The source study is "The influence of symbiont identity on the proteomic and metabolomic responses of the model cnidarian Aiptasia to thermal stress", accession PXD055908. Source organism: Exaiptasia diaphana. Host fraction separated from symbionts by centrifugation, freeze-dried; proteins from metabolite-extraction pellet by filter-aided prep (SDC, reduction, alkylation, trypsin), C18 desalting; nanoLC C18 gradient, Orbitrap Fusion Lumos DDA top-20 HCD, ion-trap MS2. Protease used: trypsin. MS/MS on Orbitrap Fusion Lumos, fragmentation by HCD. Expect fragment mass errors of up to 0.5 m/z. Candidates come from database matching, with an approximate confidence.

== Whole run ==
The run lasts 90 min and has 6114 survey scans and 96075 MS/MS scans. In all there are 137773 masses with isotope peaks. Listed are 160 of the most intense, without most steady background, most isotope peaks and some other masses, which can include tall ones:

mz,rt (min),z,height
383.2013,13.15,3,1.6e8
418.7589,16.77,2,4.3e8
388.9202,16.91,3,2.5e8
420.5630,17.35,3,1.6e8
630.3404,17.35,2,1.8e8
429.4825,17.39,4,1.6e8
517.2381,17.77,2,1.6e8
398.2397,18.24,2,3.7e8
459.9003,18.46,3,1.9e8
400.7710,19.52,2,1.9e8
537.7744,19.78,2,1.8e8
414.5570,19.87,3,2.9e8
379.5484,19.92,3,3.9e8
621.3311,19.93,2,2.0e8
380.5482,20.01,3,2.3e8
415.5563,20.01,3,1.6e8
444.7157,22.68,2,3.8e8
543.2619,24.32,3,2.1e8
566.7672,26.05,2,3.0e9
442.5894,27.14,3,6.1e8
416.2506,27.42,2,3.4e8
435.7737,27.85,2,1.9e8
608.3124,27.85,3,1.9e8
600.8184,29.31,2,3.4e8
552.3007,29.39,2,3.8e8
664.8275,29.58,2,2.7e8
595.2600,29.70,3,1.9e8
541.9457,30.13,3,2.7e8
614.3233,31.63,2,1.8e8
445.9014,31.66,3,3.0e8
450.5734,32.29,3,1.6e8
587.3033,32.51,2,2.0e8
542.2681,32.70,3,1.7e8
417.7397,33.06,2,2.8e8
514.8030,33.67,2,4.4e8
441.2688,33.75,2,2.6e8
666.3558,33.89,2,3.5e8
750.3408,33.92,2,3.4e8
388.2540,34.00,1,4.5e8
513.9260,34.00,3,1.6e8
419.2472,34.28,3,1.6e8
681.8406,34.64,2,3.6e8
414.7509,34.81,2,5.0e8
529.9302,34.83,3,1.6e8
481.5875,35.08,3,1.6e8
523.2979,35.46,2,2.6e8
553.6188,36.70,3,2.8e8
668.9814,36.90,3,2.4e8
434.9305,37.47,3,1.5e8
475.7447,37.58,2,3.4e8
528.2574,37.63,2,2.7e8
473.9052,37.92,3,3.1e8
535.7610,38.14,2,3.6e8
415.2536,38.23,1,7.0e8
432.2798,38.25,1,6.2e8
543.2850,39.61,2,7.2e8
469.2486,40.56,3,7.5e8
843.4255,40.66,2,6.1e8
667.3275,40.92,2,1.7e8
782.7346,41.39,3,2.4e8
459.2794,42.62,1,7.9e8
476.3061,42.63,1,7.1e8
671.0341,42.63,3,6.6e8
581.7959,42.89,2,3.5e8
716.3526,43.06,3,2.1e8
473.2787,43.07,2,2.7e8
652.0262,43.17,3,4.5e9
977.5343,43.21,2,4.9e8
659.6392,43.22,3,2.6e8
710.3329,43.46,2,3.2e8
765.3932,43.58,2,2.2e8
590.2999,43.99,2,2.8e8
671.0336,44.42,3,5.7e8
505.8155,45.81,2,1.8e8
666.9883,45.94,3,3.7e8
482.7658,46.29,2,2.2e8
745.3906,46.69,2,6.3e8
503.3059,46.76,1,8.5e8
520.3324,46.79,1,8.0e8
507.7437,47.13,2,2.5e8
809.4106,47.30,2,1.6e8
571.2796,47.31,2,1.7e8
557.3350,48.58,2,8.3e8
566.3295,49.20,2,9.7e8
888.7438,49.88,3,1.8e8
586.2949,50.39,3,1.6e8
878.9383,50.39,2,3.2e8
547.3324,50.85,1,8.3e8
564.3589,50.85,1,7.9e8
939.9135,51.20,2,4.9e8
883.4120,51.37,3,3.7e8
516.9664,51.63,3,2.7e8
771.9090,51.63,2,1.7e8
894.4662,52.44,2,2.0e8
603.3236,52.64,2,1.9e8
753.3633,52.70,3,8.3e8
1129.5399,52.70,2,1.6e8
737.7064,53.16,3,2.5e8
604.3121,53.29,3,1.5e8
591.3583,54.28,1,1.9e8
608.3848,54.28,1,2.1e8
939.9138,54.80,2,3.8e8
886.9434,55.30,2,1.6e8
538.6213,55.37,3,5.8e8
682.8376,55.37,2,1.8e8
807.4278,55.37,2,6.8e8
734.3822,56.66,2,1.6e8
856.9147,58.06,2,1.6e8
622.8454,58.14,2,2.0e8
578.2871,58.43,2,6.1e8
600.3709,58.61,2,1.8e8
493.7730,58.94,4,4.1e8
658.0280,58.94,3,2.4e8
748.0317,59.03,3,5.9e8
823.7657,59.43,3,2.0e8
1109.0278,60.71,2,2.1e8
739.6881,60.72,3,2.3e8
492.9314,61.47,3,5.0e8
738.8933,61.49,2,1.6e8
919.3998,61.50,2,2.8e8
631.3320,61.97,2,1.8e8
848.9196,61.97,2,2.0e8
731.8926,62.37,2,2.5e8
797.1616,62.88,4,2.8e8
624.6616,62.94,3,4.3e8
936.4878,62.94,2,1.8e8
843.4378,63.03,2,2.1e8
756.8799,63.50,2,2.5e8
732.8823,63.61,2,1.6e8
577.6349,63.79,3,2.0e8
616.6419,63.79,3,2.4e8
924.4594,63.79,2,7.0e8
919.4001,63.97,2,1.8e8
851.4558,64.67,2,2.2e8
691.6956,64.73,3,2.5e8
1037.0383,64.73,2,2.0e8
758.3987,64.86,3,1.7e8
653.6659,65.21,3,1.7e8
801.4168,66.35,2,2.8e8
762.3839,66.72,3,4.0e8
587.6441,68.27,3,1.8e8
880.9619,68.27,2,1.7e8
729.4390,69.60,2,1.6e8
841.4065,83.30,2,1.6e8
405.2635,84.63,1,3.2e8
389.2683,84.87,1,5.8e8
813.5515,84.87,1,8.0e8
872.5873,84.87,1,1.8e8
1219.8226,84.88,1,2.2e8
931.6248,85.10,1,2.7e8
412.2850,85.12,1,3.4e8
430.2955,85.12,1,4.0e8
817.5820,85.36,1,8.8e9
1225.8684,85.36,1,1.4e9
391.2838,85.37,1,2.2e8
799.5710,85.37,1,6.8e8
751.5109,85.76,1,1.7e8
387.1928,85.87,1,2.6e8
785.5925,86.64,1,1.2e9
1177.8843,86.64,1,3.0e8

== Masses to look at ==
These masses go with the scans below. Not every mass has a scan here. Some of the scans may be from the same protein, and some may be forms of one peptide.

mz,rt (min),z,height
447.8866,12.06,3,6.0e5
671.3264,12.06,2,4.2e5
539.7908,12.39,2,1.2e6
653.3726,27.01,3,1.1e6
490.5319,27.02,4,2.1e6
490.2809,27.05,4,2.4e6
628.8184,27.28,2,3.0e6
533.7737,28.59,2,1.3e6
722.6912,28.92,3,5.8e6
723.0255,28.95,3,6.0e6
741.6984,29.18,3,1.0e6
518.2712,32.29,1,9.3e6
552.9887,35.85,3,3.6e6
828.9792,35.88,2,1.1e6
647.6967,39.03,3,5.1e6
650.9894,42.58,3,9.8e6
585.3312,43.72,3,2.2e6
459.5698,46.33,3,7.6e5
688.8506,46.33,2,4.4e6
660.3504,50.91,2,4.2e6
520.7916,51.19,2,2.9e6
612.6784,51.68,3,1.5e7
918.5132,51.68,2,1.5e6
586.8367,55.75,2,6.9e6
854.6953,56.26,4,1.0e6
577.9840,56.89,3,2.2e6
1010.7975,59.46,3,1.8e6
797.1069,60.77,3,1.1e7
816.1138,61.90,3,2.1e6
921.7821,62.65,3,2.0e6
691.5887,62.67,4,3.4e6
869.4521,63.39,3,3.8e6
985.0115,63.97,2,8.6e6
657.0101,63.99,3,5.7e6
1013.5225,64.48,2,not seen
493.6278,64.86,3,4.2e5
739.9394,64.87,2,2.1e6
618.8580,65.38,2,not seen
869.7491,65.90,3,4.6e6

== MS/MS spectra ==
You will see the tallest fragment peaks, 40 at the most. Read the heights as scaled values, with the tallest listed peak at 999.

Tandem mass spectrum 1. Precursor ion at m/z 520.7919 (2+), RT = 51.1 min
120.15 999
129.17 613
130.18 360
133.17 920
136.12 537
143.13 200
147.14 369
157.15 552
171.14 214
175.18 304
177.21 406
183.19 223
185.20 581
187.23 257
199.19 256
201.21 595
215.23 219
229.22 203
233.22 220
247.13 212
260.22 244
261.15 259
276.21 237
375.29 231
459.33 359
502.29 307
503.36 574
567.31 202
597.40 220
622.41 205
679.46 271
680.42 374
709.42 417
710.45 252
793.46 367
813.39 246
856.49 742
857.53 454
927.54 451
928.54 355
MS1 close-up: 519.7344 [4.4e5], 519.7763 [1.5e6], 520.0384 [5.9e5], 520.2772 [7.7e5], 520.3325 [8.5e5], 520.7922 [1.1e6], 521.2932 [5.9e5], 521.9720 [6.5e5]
Possible sequences:
1. IAFSFNTLK, 0.99
Source protein: Uncharacterized protein (A0A913YK56)
Identified fragments:
147.14	y(1)
260.22	y(2)
622.41	y(5)
709.42	y(6)
856.49	y(7)
927.54	y(8)
185.20	b(2)
680.42	b(6)
129.17	y(1)-H2O
229.22	y(4)-H2O 2+
157.15	a(2)
120.15	imm. F
710.45	y(6) isotope
857.53	y(7) isotope

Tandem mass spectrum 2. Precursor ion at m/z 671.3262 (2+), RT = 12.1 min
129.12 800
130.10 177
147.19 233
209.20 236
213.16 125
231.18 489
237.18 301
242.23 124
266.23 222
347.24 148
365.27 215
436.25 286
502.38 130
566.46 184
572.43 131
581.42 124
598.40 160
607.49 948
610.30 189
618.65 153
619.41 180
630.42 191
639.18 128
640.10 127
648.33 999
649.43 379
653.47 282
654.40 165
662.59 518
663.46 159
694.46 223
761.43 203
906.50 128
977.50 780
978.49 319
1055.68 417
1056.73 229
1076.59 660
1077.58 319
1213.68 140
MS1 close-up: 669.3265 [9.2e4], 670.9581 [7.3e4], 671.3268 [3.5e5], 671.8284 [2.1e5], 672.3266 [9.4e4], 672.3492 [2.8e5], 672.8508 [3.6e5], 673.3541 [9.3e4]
Possible sequences:
1. KHVSEIPDC[Carbamidomethyl]EK, 0.99
Source protein: Uncharacterized protein (A0A913YK56)
Identified fragments:
147.19	y(1)
436.25	y(3)
648.33	y(5)
761.43	y(6)
977.50	y(8)
1076.59	y(9)
1213.68	y(10)
607.49	y(10) 2+
266.23	b(2)
365.27	b(3)
581.42	b(5)
694.46	b(6)
906.50	b(8)
129.12	y(1)-H2O
630.42	y(5)-H2O
347.24	b(3)-H2O
598.40	b(10) 2+ or y(10)-H2O 2+
662.59	precursor-H2O 2+
649.43	y(5) isotope
978.49	y(8) isotope
1077.58	y(9) isotope

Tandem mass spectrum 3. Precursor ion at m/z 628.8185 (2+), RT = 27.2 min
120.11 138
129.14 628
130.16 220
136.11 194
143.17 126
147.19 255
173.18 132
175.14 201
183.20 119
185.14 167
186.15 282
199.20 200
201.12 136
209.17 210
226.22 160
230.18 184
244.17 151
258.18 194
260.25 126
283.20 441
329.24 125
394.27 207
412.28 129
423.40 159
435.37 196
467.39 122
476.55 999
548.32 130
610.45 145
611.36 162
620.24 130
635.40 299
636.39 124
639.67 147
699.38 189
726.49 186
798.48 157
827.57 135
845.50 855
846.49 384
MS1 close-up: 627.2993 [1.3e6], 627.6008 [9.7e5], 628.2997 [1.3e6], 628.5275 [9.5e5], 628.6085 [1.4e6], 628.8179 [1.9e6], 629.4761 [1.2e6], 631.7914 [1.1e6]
Possible sequences:
1. EPGQPLSLC[Carbamidomethyl]QK, 0.95
Source protein: Uncharacterized protein (A0A913YK56)
Identified fragments:
147.19	y(1)
435.37	y(3)
548.32	y(4)
635.40	y(5)
845.50	y(7)
423.40	y(7) 2+
412.28	b(4)
129.14	y(1)-H2O
258.18	y(2)-NH3
827.57	y(7)-H2O
209.17	b(2)-H2O
394.27	b(4)-H2O
199.20	a(2)
636.39	y(5) isotope
846.49	y(7) isotope

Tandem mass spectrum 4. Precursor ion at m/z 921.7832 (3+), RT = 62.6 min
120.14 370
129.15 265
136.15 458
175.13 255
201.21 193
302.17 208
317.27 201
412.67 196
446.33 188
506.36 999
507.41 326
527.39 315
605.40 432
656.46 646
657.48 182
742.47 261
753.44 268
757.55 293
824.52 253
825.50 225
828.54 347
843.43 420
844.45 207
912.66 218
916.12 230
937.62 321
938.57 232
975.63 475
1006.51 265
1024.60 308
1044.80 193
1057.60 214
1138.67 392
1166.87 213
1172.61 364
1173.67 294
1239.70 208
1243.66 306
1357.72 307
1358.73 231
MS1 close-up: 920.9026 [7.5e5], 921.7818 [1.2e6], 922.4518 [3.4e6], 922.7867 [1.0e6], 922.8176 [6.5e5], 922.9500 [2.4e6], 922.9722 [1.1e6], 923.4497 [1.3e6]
Possible sequences:
1. RIEQPEALSFADYADDVTHVPSFR, 0.99
Source protein: Uncharacterized protein (A0A913YK56)
Identified fragments:
175.13	y(1)
506.36	y(4)
605.40	y(5)
742.47	y(6)
843.43	y(7)
1057.60	y(9)
1172.61	y(10)
1243.66	y(11)
527.39	b(4)
753.44	b(6)
824.52	b(7)
412.67	b(7) 2+
937.62	b(8)
1024.60	b(9)
1357.72	b(12)
129.15	a(1)
916.12	precursor-H2O 3+
120.14	imm. F
136.15	imm. Y
507.41	y(4) isotope
844.45	y(7) isotope
938.57	b(8) isotope
1173.67	y(10) isotope
1358.73	b(12) isotope

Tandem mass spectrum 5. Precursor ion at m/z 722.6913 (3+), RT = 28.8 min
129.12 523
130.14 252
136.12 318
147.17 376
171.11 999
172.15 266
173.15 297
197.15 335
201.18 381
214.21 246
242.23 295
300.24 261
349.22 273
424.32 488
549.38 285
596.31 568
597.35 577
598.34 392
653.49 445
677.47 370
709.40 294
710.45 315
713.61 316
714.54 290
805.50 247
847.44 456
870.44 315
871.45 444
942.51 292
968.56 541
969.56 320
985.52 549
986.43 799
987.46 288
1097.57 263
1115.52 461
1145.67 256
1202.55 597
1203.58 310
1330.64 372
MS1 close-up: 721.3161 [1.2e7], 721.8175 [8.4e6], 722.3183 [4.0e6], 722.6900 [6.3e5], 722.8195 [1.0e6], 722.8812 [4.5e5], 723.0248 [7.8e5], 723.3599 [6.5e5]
Possible sequences:
1. GRPLTQC[Carbamidomethyl]EQQYQQSLTTK, 0.99
Source protein: Uncharacterized protein (A0A913YK56)
Identified fragments:
147.17	y(1)
349.22	y(3)
549.38	y(5)
677.47	y(6)
805.50	y(7)
968.56	y(8)
214.21	b(2)
424.32	b(4)
653.49	b(6)
942.51	b(8)
129.12	y(1)-H2O
197.15	b(2)-NH3
136.12	imm. Y
969.56	y(8) isotope

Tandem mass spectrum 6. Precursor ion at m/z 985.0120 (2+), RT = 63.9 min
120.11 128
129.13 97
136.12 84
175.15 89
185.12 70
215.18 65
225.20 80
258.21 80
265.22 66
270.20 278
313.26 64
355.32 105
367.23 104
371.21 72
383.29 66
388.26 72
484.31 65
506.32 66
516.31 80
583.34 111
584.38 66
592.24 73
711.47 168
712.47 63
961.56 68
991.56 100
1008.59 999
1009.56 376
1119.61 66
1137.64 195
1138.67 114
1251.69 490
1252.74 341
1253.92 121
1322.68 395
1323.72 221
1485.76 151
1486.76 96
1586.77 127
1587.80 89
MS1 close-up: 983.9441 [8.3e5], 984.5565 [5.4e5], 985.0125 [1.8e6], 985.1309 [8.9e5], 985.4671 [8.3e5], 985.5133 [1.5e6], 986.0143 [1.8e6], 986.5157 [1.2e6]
Possible sequences:
1. VGLITYANEPTVQFNFR, 0.99
Source protein: Uncharacterized protein (A0A913YK56)
Identified fragments:
175.15	y(1)
583.34	y(4)
711.47	y(5)
1008.59	y(8)
1137.64	y(9)
1251.69	y(10)
1322.68	y(11)
1485.76	y(12)
1586.77	y(13)
270.20	b(3)
383.29	b(4)
484.31	b(5)
961.56	b(9)
991.56	y(8)-NH3
1119.61	y(9)-H2O
129.13	a(2)
355.32	a(4)
120.11	imm. F
136.12	imm. Y
712.47	y(5) isotope
1009.56	y(8) isotope
1138.67	y(9) isotope
1252.74	y(10) isotope
1323.72	y(11) isotope
1486.76	y(12) isotope
1587.80	y(13) isotope

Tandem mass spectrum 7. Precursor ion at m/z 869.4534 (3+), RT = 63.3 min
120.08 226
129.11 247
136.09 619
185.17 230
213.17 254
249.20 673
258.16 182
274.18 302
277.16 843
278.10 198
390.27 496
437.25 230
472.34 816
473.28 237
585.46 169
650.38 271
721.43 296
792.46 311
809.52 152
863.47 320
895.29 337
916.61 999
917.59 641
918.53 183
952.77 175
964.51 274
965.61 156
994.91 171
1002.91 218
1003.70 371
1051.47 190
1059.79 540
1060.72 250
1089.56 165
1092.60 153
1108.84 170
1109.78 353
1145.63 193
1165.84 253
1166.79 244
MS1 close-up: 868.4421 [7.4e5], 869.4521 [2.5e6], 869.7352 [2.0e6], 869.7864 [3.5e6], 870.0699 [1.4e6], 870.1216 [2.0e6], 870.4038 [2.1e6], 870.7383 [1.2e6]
Possible sequences:
1. YLLVLTDGDQTNKNDPSFIPLSR, 0.90
Source protein: Uncharacterized protein (A0A913YK56)
Identified fragments:
472.34	y(4)
585.46	y(5)
916.61	y(8)
1145.63	y(10)
895.29	y(16) 2+
952.77	y(17) 2+
1059.79	y(19) 2+
1165.84	y(21) 2+
277.16	b(2)
390.27	b(3)
249.20	a(2)
863.47	precursor-H2O 3+
120.08	imm. F
136.09	imm. Y
473.28	y(4) isotope
917.59	y(8) isotope

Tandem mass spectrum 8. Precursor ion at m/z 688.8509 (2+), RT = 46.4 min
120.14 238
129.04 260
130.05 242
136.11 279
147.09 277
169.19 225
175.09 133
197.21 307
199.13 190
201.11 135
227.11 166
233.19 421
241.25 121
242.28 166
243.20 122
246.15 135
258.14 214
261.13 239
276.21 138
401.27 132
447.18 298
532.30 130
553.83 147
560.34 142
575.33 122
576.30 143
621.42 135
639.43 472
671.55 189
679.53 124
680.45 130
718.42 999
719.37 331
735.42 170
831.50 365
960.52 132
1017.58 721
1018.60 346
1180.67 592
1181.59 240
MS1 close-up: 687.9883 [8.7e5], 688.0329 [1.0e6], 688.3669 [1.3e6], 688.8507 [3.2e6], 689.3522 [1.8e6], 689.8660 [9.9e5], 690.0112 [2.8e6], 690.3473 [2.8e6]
Possible sequences:
1. VPYGELPQFGNR, 0.99
Source protein: Uncharacterized protein (A0A913YK56)
Identified fragments:
175.09	y(1)
621.42	y(5)
718.42	y(6)
831.50	y(7)
960.52	y(8)
1017.58	y(9)
1180.67	y(10)
639.43	y(11) 2+
197.21	b(2)
169.19	a(2)
120.14	imm. F
136.11	imm. Y
719.37	y(6) isotope
1018.60	y(9) isotope
1181.59	y(10) isotope

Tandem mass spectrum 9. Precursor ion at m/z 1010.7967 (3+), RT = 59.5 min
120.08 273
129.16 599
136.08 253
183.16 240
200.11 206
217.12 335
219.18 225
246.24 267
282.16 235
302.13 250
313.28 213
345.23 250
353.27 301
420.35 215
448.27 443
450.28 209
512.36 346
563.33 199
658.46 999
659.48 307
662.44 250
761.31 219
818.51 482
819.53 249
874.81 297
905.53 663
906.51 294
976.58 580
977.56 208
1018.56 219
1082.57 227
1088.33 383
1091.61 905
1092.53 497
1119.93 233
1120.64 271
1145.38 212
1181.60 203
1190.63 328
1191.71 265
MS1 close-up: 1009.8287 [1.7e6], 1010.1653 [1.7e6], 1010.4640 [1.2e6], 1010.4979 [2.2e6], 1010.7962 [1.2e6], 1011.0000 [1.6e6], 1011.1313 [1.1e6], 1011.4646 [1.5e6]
Possible sequences:
1. DGEYKPVQLQGDDSFC[Carbamidomethyl]VDASGVEISGTR as its M+1 isotope, 0.90
Source protein: Uncharacterized protein (A0A913YK56)
Identified fragments:
420.35	y(4)
662.44	y(6)
818.51	y(8)
905.53	y(9)
976.58	y(10)
1091.61	y(11)
1190.63	y(12)
302.13	b(3)
1018.56	b(18)-H2O 2+
120.08	imm. F
136.08	imm. Y
819.53	y(8) isotope
906.51	y(9) isotope
977.56	y(10) isotope
1092.53	y(11) isotope
1191.71	y(12) isotope

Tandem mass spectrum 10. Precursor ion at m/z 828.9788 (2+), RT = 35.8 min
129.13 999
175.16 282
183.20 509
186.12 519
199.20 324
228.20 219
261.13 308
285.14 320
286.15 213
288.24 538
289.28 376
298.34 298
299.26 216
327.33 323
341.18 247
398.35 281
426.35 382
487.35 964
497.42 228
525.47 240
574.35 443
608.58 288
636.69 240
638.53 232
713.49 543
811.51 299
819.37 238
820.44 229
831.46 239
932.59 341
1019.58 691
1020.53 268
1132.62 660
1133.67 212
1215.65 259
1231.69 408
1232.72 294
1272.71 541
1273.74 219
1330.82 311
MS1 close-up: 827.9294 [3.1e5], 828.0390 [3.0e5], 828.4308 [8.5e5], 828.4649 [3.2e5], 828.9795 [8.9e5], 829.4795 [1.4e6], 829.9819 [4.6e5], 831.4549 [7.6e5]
Possible sequences:
1. KVVVVLSTGSLSPENK, 0.99
Source protein: Uncharacterized protein (A0A913YK56)
Identified fragments:
261.13	y(2)
487.35	y(4)
574.35	y(5)
831.46	y(8)
932.59	y(9)
1019.58	y(10)
1132.62	y(11)
1231.69	y(12)
1330.82	y(13)
228.20	b(2)
327.33	b(3)
426.35	b(4)
525.47	b(5)
638.53	b(6)
129.13	y(1)-H2O
398.35	a(4)
497.42	a(5)
1020.53	y(10) isotope
1133.67	y(11) isotope
1232.72	y(12) isotope

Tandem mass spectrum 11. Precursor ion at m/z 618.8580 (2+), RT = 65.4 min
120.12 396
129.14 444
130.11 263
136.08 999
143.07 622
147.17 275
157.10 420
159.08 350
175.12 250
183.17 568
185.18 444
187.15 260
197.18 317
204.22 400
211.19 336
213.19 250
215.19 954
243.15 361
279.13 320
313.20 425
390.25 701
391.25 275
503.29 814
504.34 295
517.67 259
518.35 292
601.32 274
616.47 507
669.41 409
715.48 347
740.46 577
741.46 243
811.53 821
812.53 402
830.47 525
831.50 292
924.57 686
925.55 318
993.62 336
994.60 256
Possible sequences:
1. ALQLAASFLFR, 0.99
Source protein: Uncharacterized protein (A0A913YK56)
Identified fragments:
175.12	y(1)
669.41	y(5)
740.46	y(6)
811.53	y(7)
924.57	y(8)
185.18	b(2)
313.20	b(3)
157.10	a(2) or y(1)-H2O
120.12	imm. F
741.46	y(6) isotope
812.53	y(7) isotope
925.55	y(8) isotope

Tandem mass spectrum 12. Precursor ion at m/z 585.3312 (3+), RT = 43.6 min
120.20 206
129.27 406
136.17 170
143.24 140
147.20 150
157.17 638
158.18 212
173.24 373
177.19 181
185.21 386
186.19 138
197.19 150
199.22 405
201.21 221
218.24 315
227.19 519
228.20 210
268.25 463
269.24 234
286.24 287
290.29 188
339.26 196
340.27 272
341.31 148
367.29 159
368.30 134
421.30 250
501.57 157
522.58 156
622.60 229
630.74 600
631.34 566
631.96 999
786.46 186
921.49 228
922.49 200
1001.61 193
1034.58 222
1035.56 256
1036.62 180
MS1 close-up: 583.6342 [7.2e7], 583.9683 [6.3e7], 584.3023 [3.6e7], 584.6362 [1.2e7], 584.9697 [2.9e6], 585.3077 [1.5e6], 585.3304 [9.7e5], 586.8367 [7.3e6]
Possible sequences:
1. GADIGILIGASPSTTPKR, 0.60
Source protein: Uncharacterized protein (A0A913YK56), if the peptide is right
Identified fragments:
786.46	y(7)
1001.61	y(10)
129.27	b(2)
157.17	y(1)-H2O
286.24	y(2)-NH3
339.26	b(4)-H2O
501.57	y(10) 2+ or y(4)

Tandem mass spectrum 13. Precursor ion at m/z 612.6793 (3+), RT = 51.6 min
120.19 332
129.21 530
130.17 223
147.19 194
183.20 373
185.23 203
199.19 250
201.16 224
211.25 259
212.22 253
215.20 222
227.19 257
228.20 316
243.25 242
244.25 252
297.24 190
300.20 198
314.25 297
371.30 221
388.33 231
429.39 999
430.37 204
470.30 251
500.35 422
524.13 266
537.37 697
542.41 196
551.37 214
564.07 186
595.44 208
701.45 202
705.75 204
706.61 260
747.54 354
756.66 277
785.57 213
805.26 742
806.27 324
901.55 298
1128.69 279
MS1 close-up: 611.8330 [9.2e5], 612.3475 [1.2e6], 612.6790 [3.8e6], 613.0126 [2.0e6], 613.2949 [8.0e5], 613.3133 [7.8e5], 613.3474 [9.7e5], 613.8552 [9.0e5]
Possible sequences:
1. LNPTGVQELVDKIPQGK, 0.99
Source protein: Uncharacterized protein (A0A913YK56)
Identified fragments:
147.19	y(1)
429.39	y(4)
215.20	y(4) 2+
542.41	y(5)
785.57	y(7)
564.07	y(10) 2+
705.75	y(13) 2+
756.66	y(14) 2+
805.26	y(15) 2+
537.37	y(15) 3+
228.20	b(2)
129.21	y(1)-H2O
314.25	y(3)-H2O
747.54	y(14)-H2O 2+
211.25	b(2)-NH3
297.24	a(3)
430.37	y(4) isotope

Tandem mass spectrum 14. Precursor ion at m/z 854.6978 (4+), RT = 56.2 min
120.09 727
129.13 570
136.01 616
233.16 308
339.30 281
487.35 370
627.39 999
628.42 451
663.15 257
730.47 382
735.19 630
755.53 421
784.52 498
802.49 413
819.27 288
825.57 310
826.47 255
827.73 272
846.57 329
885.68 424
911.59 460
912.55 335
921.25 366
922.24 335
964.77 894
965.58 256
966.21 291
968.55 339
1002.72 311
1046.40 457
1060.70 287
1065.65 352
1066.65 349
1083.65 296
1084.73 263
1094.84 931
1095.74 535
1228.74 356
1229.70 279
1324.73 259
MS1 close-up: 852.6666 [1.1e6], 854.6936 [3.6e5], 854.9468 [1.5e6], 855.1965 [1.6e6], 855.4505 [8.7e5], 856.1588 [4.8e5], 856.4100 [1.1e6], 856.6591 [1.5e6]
Possible sequences:
1. IGFPIKPTPNYPYSADSVGSQIDNVKPQGGIR, 0.90
Source protein: Uncharacterized protein (A0A913YK56)
Identified fragments:
627.39	y(6)
755.53	y(7)
968.55	y(9)
1083.65	y(10)
1324.73	y(12)
663.15	y(12) 2+
827.73	y(16) 2+
885.68	y(17) 2+
921.25	y(18) 2+
964.77	y(19) 2+
1094.84	y(21) 2+
730.47	y(21) 3+
1065.65	b(10)
1228.74	b(11)
819.27	y(16)-H2O 2+
784.52	y(22) 3+ or y(15) 2+
1046.40	y(20) 2+ or b(20) 2+
120.09	imm. F
136.01	imm. Y
628.42	y(6) isotope
1229.70	b(11) isotope

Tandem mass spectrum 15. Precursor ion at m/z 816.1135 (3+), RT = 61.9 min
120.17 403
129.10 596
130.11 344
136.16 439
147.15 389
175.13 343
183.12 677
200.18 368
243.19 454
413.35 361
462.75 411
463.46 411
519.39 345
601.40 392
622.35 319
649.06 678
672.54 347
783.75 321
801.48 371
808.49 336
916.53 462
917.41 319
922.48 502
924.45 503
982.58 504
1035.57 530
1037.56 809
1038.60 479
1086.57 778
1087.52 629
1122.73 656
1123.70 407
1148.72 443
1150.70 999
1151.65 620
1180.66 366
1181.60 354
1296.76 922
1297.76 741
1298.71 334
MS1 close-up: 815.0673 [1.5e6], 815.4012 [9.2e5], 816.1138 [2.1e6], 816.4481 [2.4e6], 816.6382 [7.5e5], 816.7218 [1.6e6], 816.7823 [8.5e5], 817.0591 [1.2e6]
Possible sequences:
1. [Carbamidomethyl]-ITGRPENVLIPIGIDEAPSLER, 0.60
Source protein: Uncharacterized protein (A0A913YK56), if the peptide is right
Identified fragments:
175.13	y(1)
601.40	y(5)
672.54	y(6)
801.48	y(7)
916.53	y(8)
1086.57	y(10)
1296.76	y(12)
649.06	y(12) 2+
243.19	b(4) 2+
413.35	b(7) 2+
924.45	b(8)
462.75	b(8) 2+
1037.56	b(9)
519.39	b(9) 2+
1150.70	b(10)
917.41	y(8) isotope
1038.60	b(9) isotope
1087.52	y(10) isotope
1151.65	b(10) isotope
1297.76	y(12) isotope

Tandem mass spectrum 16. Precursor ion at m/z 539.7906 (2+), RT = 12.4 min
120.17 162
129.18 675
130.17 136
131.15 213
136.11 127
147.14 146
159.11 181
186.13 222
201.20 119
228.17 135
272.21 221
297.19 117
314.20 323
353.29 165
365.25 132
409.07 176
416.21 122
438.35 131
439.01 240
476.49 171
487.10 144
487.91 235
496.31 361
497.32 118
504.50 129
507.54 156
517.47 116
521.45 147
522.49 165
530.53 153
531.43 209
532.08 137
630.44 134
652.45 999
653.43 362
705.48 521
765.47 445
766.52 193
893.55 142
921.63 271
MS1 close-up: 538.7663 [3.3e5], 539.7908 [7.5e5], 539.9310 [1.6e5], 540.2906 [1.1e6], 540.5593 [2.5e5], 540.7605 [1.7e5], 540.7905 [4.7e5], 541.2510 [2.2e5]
Possible sequences:
1. ANQLGVSHPR, 0.99
Source protein: Uncharacterized protein (A0A913YK56)
Identified fragments:
272.21	y(2)
496.31	y(4)
652.45	y(6)
765.47	y(7)
893.55	y(8)
504.50	y(9) 2+
186.13	b(2)
314.20	b(3)
297.19	b(3)-NH3
497.32	y(4) isotope
653.43	y(6) isotope
766.52	y(7) isotope

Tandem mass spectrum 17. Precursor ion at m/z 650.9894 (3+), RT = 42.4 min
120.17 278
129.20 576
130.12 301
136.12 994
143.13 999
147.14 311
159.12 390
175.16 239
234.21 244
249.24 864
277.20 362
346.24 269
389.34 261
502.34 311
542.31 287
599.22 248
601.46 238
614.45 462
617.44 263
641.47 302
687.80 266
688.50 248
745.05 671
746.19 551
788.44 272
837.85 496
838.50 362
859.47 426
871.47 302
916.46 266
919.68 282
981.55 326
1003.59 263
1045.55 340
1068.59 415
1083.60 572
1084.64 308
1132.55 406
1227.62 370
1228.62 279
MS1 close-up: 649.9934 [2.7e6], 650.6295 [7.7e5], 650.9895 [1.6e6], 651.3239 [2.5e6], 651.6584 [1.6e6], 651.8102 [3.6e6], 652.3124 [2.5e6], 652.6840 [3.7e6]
Possible sequences:
1. IYSVNFGSPDNRPDLEK, 0.99
Source protein: Uncharacterized protein (A0A913YK56)
Identified fragments:
147.14	y(1)
389.34	y(3)
601.46	y(5)
871.47	y(7)
1083.60	y(9)
542.31	y(9) 2+
1227.62	y(11)
614.45	y(11) 2+
687.80	y(12) 2+
745.05	y(13) 2+
837.85	y(15) 2+
919.68	y(16) 2+
277.20	b(2)
129.20	y(1)-H2O
346.24	b(3)-H2O
249.24	a(2)
120.17	imm. F
136.12	imm. Y
1084.64	y(9) isotope
1228.62	y(11) isotope

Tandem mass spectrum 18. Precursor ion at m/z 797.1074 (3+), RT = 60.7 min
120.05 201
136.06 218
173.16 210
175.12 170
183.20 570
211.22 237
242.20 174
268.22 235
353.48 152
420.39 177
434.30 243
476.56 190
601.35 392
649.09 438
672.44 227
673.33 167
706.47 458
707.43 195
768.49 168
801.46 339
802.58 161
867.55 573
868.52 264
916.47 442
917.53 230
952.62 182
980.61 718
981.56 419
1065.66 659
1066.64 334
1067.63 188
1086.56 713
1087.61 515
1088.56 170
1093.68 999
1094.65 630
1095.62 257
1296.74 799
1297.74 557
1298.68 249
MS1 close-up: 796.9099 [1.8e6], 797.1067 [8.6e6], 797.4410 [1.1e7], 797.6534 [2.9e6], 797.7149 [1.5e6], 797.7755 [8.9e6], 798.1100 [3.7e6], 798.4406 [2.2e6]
Possible sequences:
1. ITGRPENVLIPIGIDEAPSLER, 0.99
Source protein: Uncharacterized protein (A0A913YK56)
Identified fragments:
175.12	y(1)
601.35	y(5)
672.44	y(6)
801.46	y(7)
916.47	y(8)
1086.56	y(10)
1296.74	y(12)
649.09	y(12) 2+
768.49	b(7)
867.55	b(8)
434.30	b(8) 2+
980.61	b(9)
1093.68	b(10)
952.62	a(9)
1065.66	a(10)
802.58	y(7) isotope
917.53	y(8) isotope
1087.61	y(10) isotope
1094.65	b(10) isotope
1297.74	y(12) isotope

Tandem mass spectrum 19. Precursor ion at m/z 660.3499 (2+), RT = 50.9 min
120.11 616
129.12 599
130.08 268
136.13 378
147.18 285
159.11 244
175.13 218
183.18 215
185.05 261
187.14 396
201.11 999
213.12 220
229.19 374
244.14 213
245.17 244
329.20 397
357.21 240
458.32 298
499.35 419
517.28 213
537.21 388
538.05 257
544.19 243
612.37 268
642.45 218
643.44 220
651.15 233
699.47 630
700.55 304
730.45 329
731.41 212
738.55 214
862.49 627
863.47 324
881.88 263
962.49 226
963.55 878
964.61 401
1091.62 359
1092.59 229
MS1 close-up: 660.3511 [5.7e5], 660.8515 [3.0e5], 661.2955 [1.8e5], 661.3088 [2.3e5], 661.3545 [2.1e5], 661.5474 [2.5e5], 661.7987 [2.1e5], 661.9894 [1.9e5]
Possible sequences:
1. DIQTYSLGIGPR, 0.99
Source protein: Uncharacterized protein (A0A913YK56)
Identified fragments:
175.13	y(1)
499.35	y(5)
612.37	y(6)
699.47	y(7)
862.49	y(8)
963.55	y(9)
1091.62	y(10)
229.19	b(2)
357.21	b(3)
458.32	b(4)
201.11	a(2)
329.20	y(3) or a(3)
651.15	precursor-H2O 2+
136.13	imm. Y
700.55	y(7) isotope
863.47	y(8) isotope
964.61	y(9) isotope
1092.59	y(10) isotope

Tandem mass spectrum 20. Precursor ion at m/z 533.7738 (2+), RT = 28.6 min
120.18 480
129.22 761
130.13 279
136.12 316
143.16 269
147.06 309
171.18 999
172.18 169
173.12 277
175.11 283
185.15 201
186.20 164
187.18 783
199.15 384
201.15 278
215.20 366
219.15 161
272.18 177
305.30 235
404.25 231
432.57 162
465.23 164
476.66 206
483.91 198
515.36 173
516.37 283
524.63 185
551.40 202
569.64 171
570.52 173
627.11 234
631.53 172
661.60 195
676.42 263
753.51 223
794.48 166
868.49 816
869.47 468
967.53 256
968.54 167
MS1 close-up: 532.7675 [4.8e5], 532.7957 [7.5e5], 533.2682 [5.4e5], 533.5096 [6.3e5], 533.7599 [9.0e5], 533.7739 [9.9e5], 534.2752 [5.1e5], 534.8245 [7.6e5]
Possible sequences:
1. VVDSFDVSAK, 0.95
Source protein: Uncharacterized protein (A0A913YK56)
Identified fragments:
147.06	y(1)
305.30	y(3)
404.25	y(4)
753.51	y(7)
868.49	y(8)
967.53	y(9)
199.15	b(2)
129.22	y(1)-H2O
201.15	y(2)-NH3
171.18	a(2)
524.63	precursor-H2O 2+
120.18	imm. F
869.47	y(8) isotope
968.54	y(9) isotope

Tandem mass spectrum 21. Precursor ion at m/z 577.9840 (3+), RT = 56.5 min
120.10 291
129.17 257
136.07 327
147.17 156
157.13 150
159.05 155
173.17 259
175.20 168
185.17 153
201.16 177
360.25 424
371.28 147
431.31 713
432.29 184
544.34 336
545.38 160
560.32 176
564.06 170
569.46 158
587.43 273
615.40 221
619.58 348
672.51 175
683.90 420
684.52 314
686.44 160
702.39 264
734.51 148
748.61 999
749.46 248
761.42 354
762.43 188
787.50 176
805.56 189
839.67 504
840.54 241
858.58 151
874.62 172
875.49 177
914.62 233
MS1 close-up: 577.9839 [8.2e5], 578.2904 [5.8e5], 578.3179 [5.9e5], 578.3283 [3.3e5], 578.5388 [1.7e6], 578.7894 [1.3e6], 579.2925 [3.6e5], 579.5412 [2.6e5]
Possible sequences:
1. DRGPYTALATVAQQLK, 0.99
Source protein: Uncharacterized protein (A0A913YK56)
Identified fragments:
147.17	y(1)
587.43	y(5)
686.44	y(6)
787.50	y(7)
858.58	y(8)
702.39	y(13) 2+
761.42	b(7)
874.62	b(8)
129.17	y(1)-H2O
371.28	y(3)-NH3
136.07	imm. Y
762.43	b(7) isotope

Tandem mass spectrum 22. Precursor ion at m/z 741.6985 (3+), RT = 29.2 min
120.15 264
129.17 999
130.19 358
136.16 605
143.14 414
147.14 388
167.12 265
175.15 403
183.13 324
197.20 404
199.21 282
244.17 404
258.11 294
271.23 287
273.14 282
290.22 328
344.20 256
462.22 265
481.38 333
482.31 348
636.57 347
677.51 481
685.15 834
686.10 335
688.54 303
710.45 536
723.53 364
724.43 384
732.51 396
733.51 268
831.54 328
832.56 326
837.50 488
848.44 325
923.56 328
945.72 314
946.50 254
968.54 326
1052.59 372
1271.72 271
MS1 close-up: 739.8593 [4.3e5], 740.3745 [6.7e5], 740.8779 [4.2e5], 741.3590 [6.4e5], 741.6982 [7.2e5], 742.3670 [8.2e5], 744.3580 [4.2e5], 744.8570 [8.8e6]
Against scan 5, the neutral mass is about 57.02 Da heavier. Recurring here: that scan's y(1) and y(8). Moved by the same mass: that scan's b(2) to 271.23, b(4) to 481.38, b(6) to 710.45.
Possible sequences:
1. [Carbamidomethyl]-GRPLTQC[Carbamidomethyl]EQQYQQSLTTK, 0.70
Source protein: Uncharacterized protein (A0A913YK56), if the peptide is right
Identified fragments:
147.14	y(1)
175.15	y(3) 2+
462.22	y(4)
968.54	y(8)
271.23	b(2)
481.38	b(4)
710.45	b(6)
129.17	y(1)-H2O
677.51	y(6) or y(11) 2+
136.16	imm. Y

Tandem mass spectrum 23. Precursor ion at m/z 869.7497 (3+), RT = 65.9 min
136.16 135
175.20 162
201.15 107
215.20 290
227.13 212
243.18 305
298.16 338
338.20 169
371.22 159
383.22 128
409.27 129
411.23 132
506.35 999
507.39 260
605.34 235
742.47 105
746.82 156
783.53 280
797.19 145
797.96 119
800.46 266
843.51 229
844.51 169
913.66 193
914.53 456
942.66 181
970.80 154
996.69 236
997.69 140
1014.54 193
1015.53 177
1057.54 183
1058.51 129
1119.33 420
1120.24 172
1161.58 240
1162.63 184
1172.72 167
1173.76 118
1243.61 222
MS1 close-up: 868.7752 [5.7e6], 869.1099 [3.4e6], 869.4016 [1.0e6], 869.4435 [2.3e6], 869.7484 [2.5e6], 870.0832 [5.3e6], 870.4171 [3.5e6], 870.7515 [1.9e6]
Relative to scan 4, the neutral mass is about 156.10 Da lighter. Recurring here: scan 4's y(1), y(4), y(5), y(6), y(7), y(9), y(10) and y(11). Shifted by that mass: that scan's b(4) to 371.22 (b(3) here).
Possible sequences:
1. IEQPEALSFADYADDVTHVPSFR, 0.99
Source protein: Uncharacterized protein (A0A913YK56)
Identified fragments:
175.20	y(1)
409.27	y(3)
506.35	y(4)
605.34	y(5)
742.47	y(6)
843.51	y(7)
942.66	y(8)
1057.54	y(9)
1172.72	y(10)
1243.61	y(11)
797.19	y(14) 2+
970.80	y(17) 2+
1119.33	y(20) 2+
243.18	b(2)
371.22	b(3)
215.20	a(2)
136.16	imm. Y
507.39	y(4) isotope
1058.51	y(9) isotope
1173.76	y(10) isotope

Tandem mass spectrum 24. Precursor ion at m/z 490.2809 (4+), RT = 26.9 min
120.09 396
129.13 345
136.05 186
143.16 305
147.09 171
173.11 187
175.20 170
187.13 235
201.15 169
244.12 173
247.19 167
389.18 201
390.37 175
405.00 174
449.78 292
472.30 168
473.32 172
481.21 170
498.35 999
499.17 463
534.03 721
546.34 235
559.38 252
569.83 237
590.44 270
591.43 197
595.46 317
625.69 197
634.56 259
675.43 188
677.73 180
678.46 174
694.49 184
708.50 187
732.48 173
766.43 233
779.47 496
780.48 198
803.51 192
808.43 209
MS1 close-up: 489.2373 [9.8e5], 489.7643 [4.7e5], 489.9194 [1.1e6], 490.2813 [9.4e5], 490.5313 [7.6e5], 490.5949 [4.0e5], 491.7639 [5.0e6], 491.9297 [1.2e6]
Possible sequences:
1. QLRPAAAAIAPAVNEGRPR, 0.99
Source protein: Uncharacterized protein (A0A913YK56)
Identified fragments:
175.20	y(1)
449.78	y(8) 2+
498.35	y(9) 2+
534.03	y(10) 2+
590.44	y(11) 2+
732.48	y(15) 2+
708.50	b(7)
779.47	b(8)
595.46	b(18) 3+
473.32	b(10)-H2O 2+
780.48	b(8) isotope

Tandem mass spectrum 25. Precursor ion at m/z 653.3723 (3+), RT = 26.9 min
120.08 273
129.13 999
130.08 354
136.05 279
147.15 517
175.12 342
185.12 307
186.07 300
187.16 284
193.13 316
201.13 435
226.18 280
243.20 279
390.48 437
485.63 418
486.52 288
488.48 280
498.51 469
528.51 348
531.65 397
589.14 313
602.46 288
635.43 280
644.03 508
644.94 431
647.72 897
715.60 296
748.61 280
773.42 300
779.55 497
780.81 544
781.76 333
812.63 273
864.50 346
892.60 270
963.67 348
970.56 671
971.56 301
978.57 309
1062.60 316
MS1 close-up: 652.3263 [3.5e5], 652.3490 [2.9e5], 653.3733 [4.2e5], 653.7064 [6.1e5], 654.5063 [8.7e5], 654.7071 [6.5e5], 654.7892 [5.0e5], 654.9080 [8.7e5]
Same neutral mass as scan 24, in a different charge state and at about the same time. The peaks in common include scan 24's b(8), y(1) and y(9) 2+.
Possible sequences:
1. QLRPAAAAIAPAVNEGRPR, 0.90
Source protein: Uncharacterized protein (A0A913YK56)
Identified fragments:
175.12	y(1)
485.63	y(4)
243.20	y(4) 2+
498.51	y(9) 2+
780.81	y(16) 2+
779.55	b(8)
390.48	b(8) 2+
963.67	b(10)
892.60	b(9) or b(18) 2+
647.72	precursor-H2O 3+

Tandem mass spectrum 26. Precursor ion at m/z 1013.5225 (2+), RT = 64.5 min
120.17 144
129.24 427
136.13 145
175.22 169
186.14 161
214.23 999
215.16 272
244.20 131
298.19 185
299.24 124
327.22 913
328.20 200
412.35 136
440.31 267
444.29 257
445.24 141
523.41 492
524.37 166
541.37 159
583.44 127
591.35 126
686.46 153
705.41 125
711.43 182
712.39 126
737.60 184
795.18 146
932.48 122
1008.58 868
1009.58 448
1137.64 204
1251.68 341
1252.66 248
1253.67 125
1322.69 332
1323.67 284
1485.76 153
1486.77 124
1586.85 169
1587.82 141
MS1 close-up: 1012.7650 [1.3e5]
Against scan 6, this peptide measures about 57.02 Da heavier. Shared peaks include that scan's y(4), y(5), y(8), y(9), y(10), y(11), y(12) and y(13). Shifted by that mass: scan 6's b(3) to 327.22, b(4) to 440.31, b(5) to 541.37.
Possible sequences:
1. [Carbamidomethyl]-VGLITYANEPTVQFNFR, 0.70
Source protein: Uncharacterized protein (A0A913YK56), if the peptide is right
Identified fragments:
175.22	y(1)
583.44	y(4)
711.43	y(5)
1008.58	y(8)
1137.64	y(9)
1251.68	y(10)
1322.69	y(11)
1485.76	y(12)
1586.85	y(13)
214.23	b(2)
327.22	b(3)
440.31	b(4)
541.37	b(5)
523.41	b(5)-H2O
686.46	b(6)-H2O
129.24	a(1)
186.14	a(2)
412.35	a(4)
120.17	imm. F
136.13	imm. Y
524.37	b(5)-H2O isotope
1009.58	y(8) isotope
1252.66	y(10) isotope
1323.67	y(11) isotope
1486.77	y(12) isotope
1587.82	y(13) isotope

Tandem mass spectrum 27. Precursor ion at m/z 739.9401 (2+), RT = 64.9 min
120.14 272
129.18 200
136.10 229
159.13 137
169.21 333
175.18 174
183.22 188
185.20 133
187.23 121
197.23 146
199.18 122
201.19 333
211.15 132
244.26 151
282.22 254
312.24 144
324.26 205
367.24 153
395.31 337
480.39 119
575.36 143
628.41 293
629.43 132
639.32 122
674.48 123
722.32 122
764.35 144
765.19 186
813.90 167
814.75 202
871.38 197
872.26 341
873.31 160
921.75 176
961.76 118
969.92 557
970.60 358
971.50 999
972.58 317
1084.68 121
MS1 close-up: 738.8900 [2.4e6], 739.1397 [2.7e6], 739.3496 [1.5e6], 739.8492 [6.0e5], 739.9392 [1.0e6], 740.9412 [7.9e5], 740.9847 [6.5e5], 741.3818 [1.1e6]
Possible sequences:
1. APILIPSIVNQWK, 0.90
Source protein: Uncharacterized protein (A0A913YK56)
Identified fragments:
575.36	y(4)
971.50	y(8)
1084.68	y(9)
169.21	b(2)
282.22	b(3)
395.31	b(4)
129.18	y(1)-H2O
367.24	a(4)
480.39	a(5)
674.48	y(5) or b(7)-H2O
159.13	imm. W
972.58	y(8) isotope

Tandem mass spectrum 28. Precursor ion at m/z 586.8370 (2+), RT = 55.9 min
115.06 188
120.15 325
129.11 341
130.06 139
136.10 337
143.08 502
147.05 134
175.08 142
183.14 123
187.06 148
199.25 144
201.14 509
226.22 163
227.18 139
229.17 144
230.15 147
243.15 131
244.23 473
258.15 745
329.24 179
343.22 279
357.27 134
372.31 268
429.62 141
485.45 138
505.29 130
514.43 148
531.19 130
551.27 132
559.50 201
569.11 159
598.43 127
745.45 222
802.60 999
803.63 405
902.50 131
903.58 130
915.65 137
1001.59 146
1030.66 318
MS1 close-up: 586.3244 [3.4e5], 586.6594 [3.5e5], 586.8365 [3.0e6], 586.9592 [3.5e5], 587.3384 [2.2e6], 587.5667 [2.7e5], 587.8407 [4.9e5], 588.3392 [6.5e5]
Possible sequences:
1. AADIGFLIGAPK, 0.99
Source protein: Uncharacterized protein (A0A913YK56)
Identified fragments:
147.05	y(1)
244.23	y(2)
372.31	y(4)
485.45	y(5)
598.43	y(6)
745.45	y(7)
802.60	y(8)
915.65	y(9)
1030.66	y(10)
551.27	y(11) 2+
143.08	b(2)
258.15	b(3)
129.11	y(1)-H2O
226.22	y(2)-H2O
115.06	a(2)
230.15	a(3)
343.22	a(4)
120.15	imm. F
803.63	y(8) isotope

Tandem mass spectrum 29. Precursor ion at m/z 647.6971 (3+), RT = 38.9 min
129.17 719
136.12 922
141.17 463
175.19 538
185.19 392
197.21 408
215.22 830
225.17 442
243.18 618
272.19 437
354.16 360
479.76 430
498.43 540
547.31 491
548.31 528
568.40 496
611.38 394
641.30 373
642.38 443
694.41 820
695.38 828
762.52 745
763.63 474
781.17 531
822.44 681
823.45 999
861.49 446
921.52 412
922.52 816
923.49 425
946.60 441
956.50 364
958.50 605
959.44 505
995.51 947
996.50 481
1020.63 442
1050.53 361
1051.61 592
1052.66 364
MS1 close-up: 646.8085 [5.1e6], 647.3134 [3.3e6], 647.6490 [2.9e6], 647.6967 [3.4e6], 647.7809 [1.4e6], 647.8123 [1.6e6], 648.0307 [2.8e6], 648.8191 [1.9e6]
Relative to scan 24, the neutral mass is about 17.03 Da lighter. The peaks in common include scan 24's y(1) and y(9) 2+. Shifted by that mass: that scan's b(8) to 762.52.
Possible sequences:
1. [Gln->pyro-Glu]-QLRPAAAAIAPAVNEGRPR, 0.90
Source protein: Uncharacterized protein (A0A913YK56)
Identified fragments:
175.19	y(1)
272.19	y(2)
995.51	y(9)
498.43	y(9) 2+
781.17	y(16) 2+
225.17	b(2)
762.52	b(8)
946.60	b(10)
197.21	a(2)
763.63	b(8) isotope
996.50	y(9) isotope

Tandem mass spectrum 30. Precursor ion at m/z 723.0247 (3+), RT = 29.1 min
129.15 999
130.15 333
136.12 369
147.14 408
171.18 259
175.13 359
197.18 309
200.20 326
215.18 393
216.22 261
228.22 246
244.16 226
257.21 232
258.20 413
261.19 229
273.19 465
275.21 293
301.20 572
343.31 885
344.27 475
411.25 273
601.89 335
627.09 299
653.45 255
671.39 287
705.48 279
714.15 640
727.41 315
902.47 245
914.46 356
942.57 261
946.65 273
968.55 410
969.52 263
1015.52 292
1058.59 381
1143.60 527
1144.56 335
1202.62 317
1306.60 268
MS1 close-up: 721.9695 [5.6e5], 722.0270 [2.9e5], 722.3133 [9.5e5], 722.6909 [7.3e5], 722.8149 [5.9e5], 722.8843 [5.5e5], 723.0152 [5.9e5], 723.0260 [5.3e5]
Possible sequences:
1. GRPLTQC[Carbamidomethyl]EQQYQQSLTTK as its M+1 isotope, 0.80
Source protein: Uncharacterized protein (A0A913YK56), if the peptide is right
Identified fragments:
147.14	y(1)
175.13	y(3) 2+
275.21	y(5) 2+
968.55	y(8)
653.45	b(6)
942.57	b(8)
129.15	y(1)-H2O
136.12	imm. Y
969.52	y(8) isotope

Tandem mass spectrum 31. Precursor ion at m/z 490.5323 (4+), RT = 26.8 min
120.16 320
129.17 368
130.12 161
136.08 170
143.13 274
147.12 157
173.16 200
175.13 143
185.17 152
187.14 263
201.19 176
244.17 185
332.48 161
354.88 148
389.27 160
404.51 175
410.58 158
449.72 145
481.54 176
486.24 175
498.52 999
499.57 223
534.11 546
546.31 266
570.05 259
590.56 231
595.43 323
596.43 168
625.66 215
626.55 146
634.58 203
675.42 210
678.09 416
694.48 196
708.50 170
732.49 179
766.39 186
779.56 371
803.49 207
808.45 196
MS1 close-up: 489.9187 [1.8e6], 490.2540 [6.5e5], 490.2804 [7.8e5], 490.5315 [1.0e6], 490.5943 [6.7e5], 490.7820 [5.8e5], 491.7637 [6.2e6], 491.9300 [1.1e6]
Possible sequences:
1. QLRPAAAAIAPAVNEGRPR as its M+1 isotope, 0.85
Source protein: Uncharacterized protein (A0A913YK56)
Identified fragments:
175.13	y(1)
449.72	y(8) 2+
498.52	y(9) 2+
534.11	y(10) 2+
590.56	y(11) 2+
732.49	y(15) 2+
708.50	b(7)
354.88	b(7) 2+
779.56	b(8)
766.39	b(16) 2+
595.43	b(18) 3+

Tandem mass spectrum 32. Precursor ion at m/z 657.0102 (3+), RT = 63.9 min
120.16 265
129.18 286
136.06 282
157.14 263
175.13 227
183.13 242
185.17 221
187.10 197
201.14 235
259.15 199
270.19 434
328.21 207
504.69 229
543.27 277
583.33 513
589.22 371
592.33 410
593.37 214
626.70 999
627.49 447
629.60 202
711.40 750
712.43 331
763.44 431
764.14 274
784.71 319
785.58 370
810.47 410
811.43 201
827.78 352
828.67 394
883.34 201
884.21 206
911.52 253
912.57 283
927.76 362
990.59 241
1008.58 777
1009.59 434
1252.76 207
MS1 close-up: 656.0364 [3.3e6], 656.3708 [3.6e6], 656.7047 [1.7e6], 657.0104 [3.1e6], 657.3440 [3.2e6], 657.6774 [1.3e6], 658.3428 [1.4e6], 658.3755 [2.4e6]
Same neutral mass as scan 6, in a different charge state and at about the same time. The peaks in common include scan 6's b(3), y(1), y(4), y(5) and y(8).
Possible sequences:
1. VGLITYANEPTVQFNFR, 0.99
Source protein: Uncharacterized protein (A0A913YK56)
Identified fragments:
175.13	y(1)
583.33	y(4)
711.40	y(5)
810.47	y(6)
911.52	y(7)
1008.58	y(8)
504.69	y(8) 2+
626.70	y(10) 2+
157.14	b(2)
270.19	b(3)
990.59	y(8)-H2O
129.18	a(2)
120.16	imm. F
136.06	imm. Y
712.43	y(5) isotope
811.43	y(6) isotope
1009.59	y(8) isotope

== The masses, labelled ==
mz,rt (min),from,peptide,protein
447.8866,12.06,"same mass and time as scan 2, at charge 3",KHVSEIPDC[Carbamidomethyl]EK,Uncharacterized protein (A0A913YK56)
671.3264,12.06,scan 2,KHVSEIPDC[Carbamidomethyl]EK,Uncharacterized protein (A0A913YK56)
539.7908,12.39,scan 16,ANQLGVSHPR,Uncharacterized protein (A0A913YK56)
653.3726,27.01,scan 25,QLRPAAAAIAPAVNEGRPR,Uncharacterized protein (A0A913YK56)
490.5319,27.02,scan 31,QLRPAAAAIAPAVNEGRPR as its M+1 isotope,Uncharacterized protein (A0A913YK56)
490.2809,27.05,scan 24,QLRPAAAAIAPAVNEGRPR,Uncharacterized protein (A0A913YK56)
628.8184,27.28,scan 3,EPGQPLSLC[Carbamidomethyl]QK,Uncharacterized protein (A0A913YK56)
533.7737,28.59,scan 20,VVDSFDVSAK,Uncharacterized protein (A0A913YK56)
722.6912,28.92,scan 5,GRPLTQC[Carbamidomethyl]EQQYQQSLTTK,Uncharacterized protein (A0A913YK56)
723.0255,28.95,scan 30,GRPLTQC[Carbamidomethyl]EQQYQQSLTTK as its M+1 isotope (uncertain),"Uncharacterized protein (A0A913YK56), if the peptide is right"
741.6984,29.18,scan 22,[Carbamidomethyl]-GRPLTQC[Carbamidomethyl]EQQYQQSLTTK (uncertain),"Uncharacterized protein (A0A913YK56), if the peptide is right"
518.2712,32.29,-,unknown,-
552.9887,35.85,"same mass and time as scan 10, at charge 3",KVVVVLSTGSLSPENK,Uncharacterized protein (A0A913YK56)
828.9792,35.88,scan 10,KVVVVLSTGSLSPENK,Uncharacterized protein (A0A913YK56)
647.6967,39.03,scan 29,[Gln->pyro-Glu]-QLRPAAAAIAPAVNEGRPR,Uncharacterized protein (A0A913YK56)
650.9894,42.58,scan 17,IYSVNFGSPDNRPDLEK,Uncharacterized protein (A0A913YK56)
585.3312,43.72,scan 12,GADIGILIGASPSTTPKR (uncertain),"Uncharacterized protein (A0A913YK56), if the peptide is right"
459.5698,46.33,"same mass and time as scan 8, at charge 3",VPYGELPQFGNR,Uncharacterized protein (A0A913YK56)
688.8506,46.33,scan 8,VPYGELPQFGNR,Uncharacterized protein (A0A913YK56)
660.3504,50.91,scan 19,DIQTYSLGIGPR,Uncharacterized protein (A0A913YK56)
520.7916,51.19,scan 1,IAFSFNTLK,Uncharacterized protein (A0A913YK56)
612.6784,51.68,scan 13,LNPTGVQELVDKIPQGK,Uncharacterized protein (A0A913YK56)
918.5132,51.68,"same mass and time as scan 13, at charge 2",LNPTGVQELVDKIPQGK,Uncharacterized protein (A0A913YK56)
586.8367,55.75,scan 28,AADIGFLIGAPK,Uncharacterized protein (A0A913YK56)
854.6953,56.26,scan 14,IGFPIKPTPNYPYSADSVGSQIDNVKPQGGIR,Uncharacterized protein (A0A913YK56)
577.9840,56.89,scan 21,DRGPYTALATVAQQLK,Uncharacterized protein (A0A913YK56)
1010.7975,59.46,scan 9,DGEYKPVQLQGDDSFC[Carbamidomethyl]VDASGVEISGTR as its M+1 isotope,Uncharacterized protein (A0A913YK56)
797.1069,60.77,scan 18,ITGRPENVLIPIGIDEAPSLER,Uncharacterized protein (A0A913YK56)
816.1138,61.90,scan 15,[Carbamidomethyl]-ITGRPENVLIPIGIDEAPSLER (uncertain),"Uncharacterized protein (A0A913YK56), if the peptide is right"
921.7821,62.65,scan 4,RIEQPEALSFADYADDVTHVPSFR,Uncharacterized protein (A0A913YK56)
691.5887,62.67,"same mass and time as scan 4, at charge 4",RIEQPEALSFADYADDVTHVPSFR,Uncharacterized protein (A0A913YK56)
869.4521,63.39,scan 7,YLLVLTDGDQTNKNDPSFIPLSR,Uncharacterized protein (A0A913YK56)
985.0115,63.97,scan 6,VGLITYANEPTVQFNFR,Uncharacterized protein (A0A913YK56)
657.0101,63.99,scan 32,VGLITYANEPTVQFNFR,Uncharacterized protein (A0A913YK56)
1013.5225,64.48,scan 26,[Carbamidomethyl]-VGLITYANEPTVQFNFR (uncertain),"Uncharacterized protein (A0A913YK56), if the peptide is right"
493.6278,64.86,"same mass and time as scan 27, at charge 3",APILIPSIVNQWK,Uncharacterized protein (A0A913YK56)
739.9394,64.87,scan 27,APILIPSIVNQWK,Uncharacterized protein (A0A913YK56)
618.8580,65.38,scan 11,ALQLAASFLFR,Uncharacterized protein (A0A913YK56)
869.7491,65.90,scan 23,IEQPEALSFADYADDVTHVPSFR,Uncharacterized protein (A0A913YK56)

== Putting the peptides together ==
- Scans 1, 2, 3, 4, 5, 6, 7, 8, 9, 10, 11, 13, 14, 16, 17, 18, 19, 20, 21, 23, 24, 25, 27, 28, 29, 31 and 32: 23 peptides of Uncharacterized protein (A0A913YK56). These scans cover residues 5084-5094, 5106-5128, 5175-5187, 5248-5256, 5318-5333, 5336-5347, 5562-5573, 5590-5601, 5616-5625, 5870-5879, 5922-5939, 5989-5999, 6185-6195, 6293-6320, 6836-6852, 6859-6875, 6948-6990, 7042-7073, 7099-7114 and 7131-7169 of its 11210 residues. Scans 12, 15, 22, 26 and 30 may belong here too.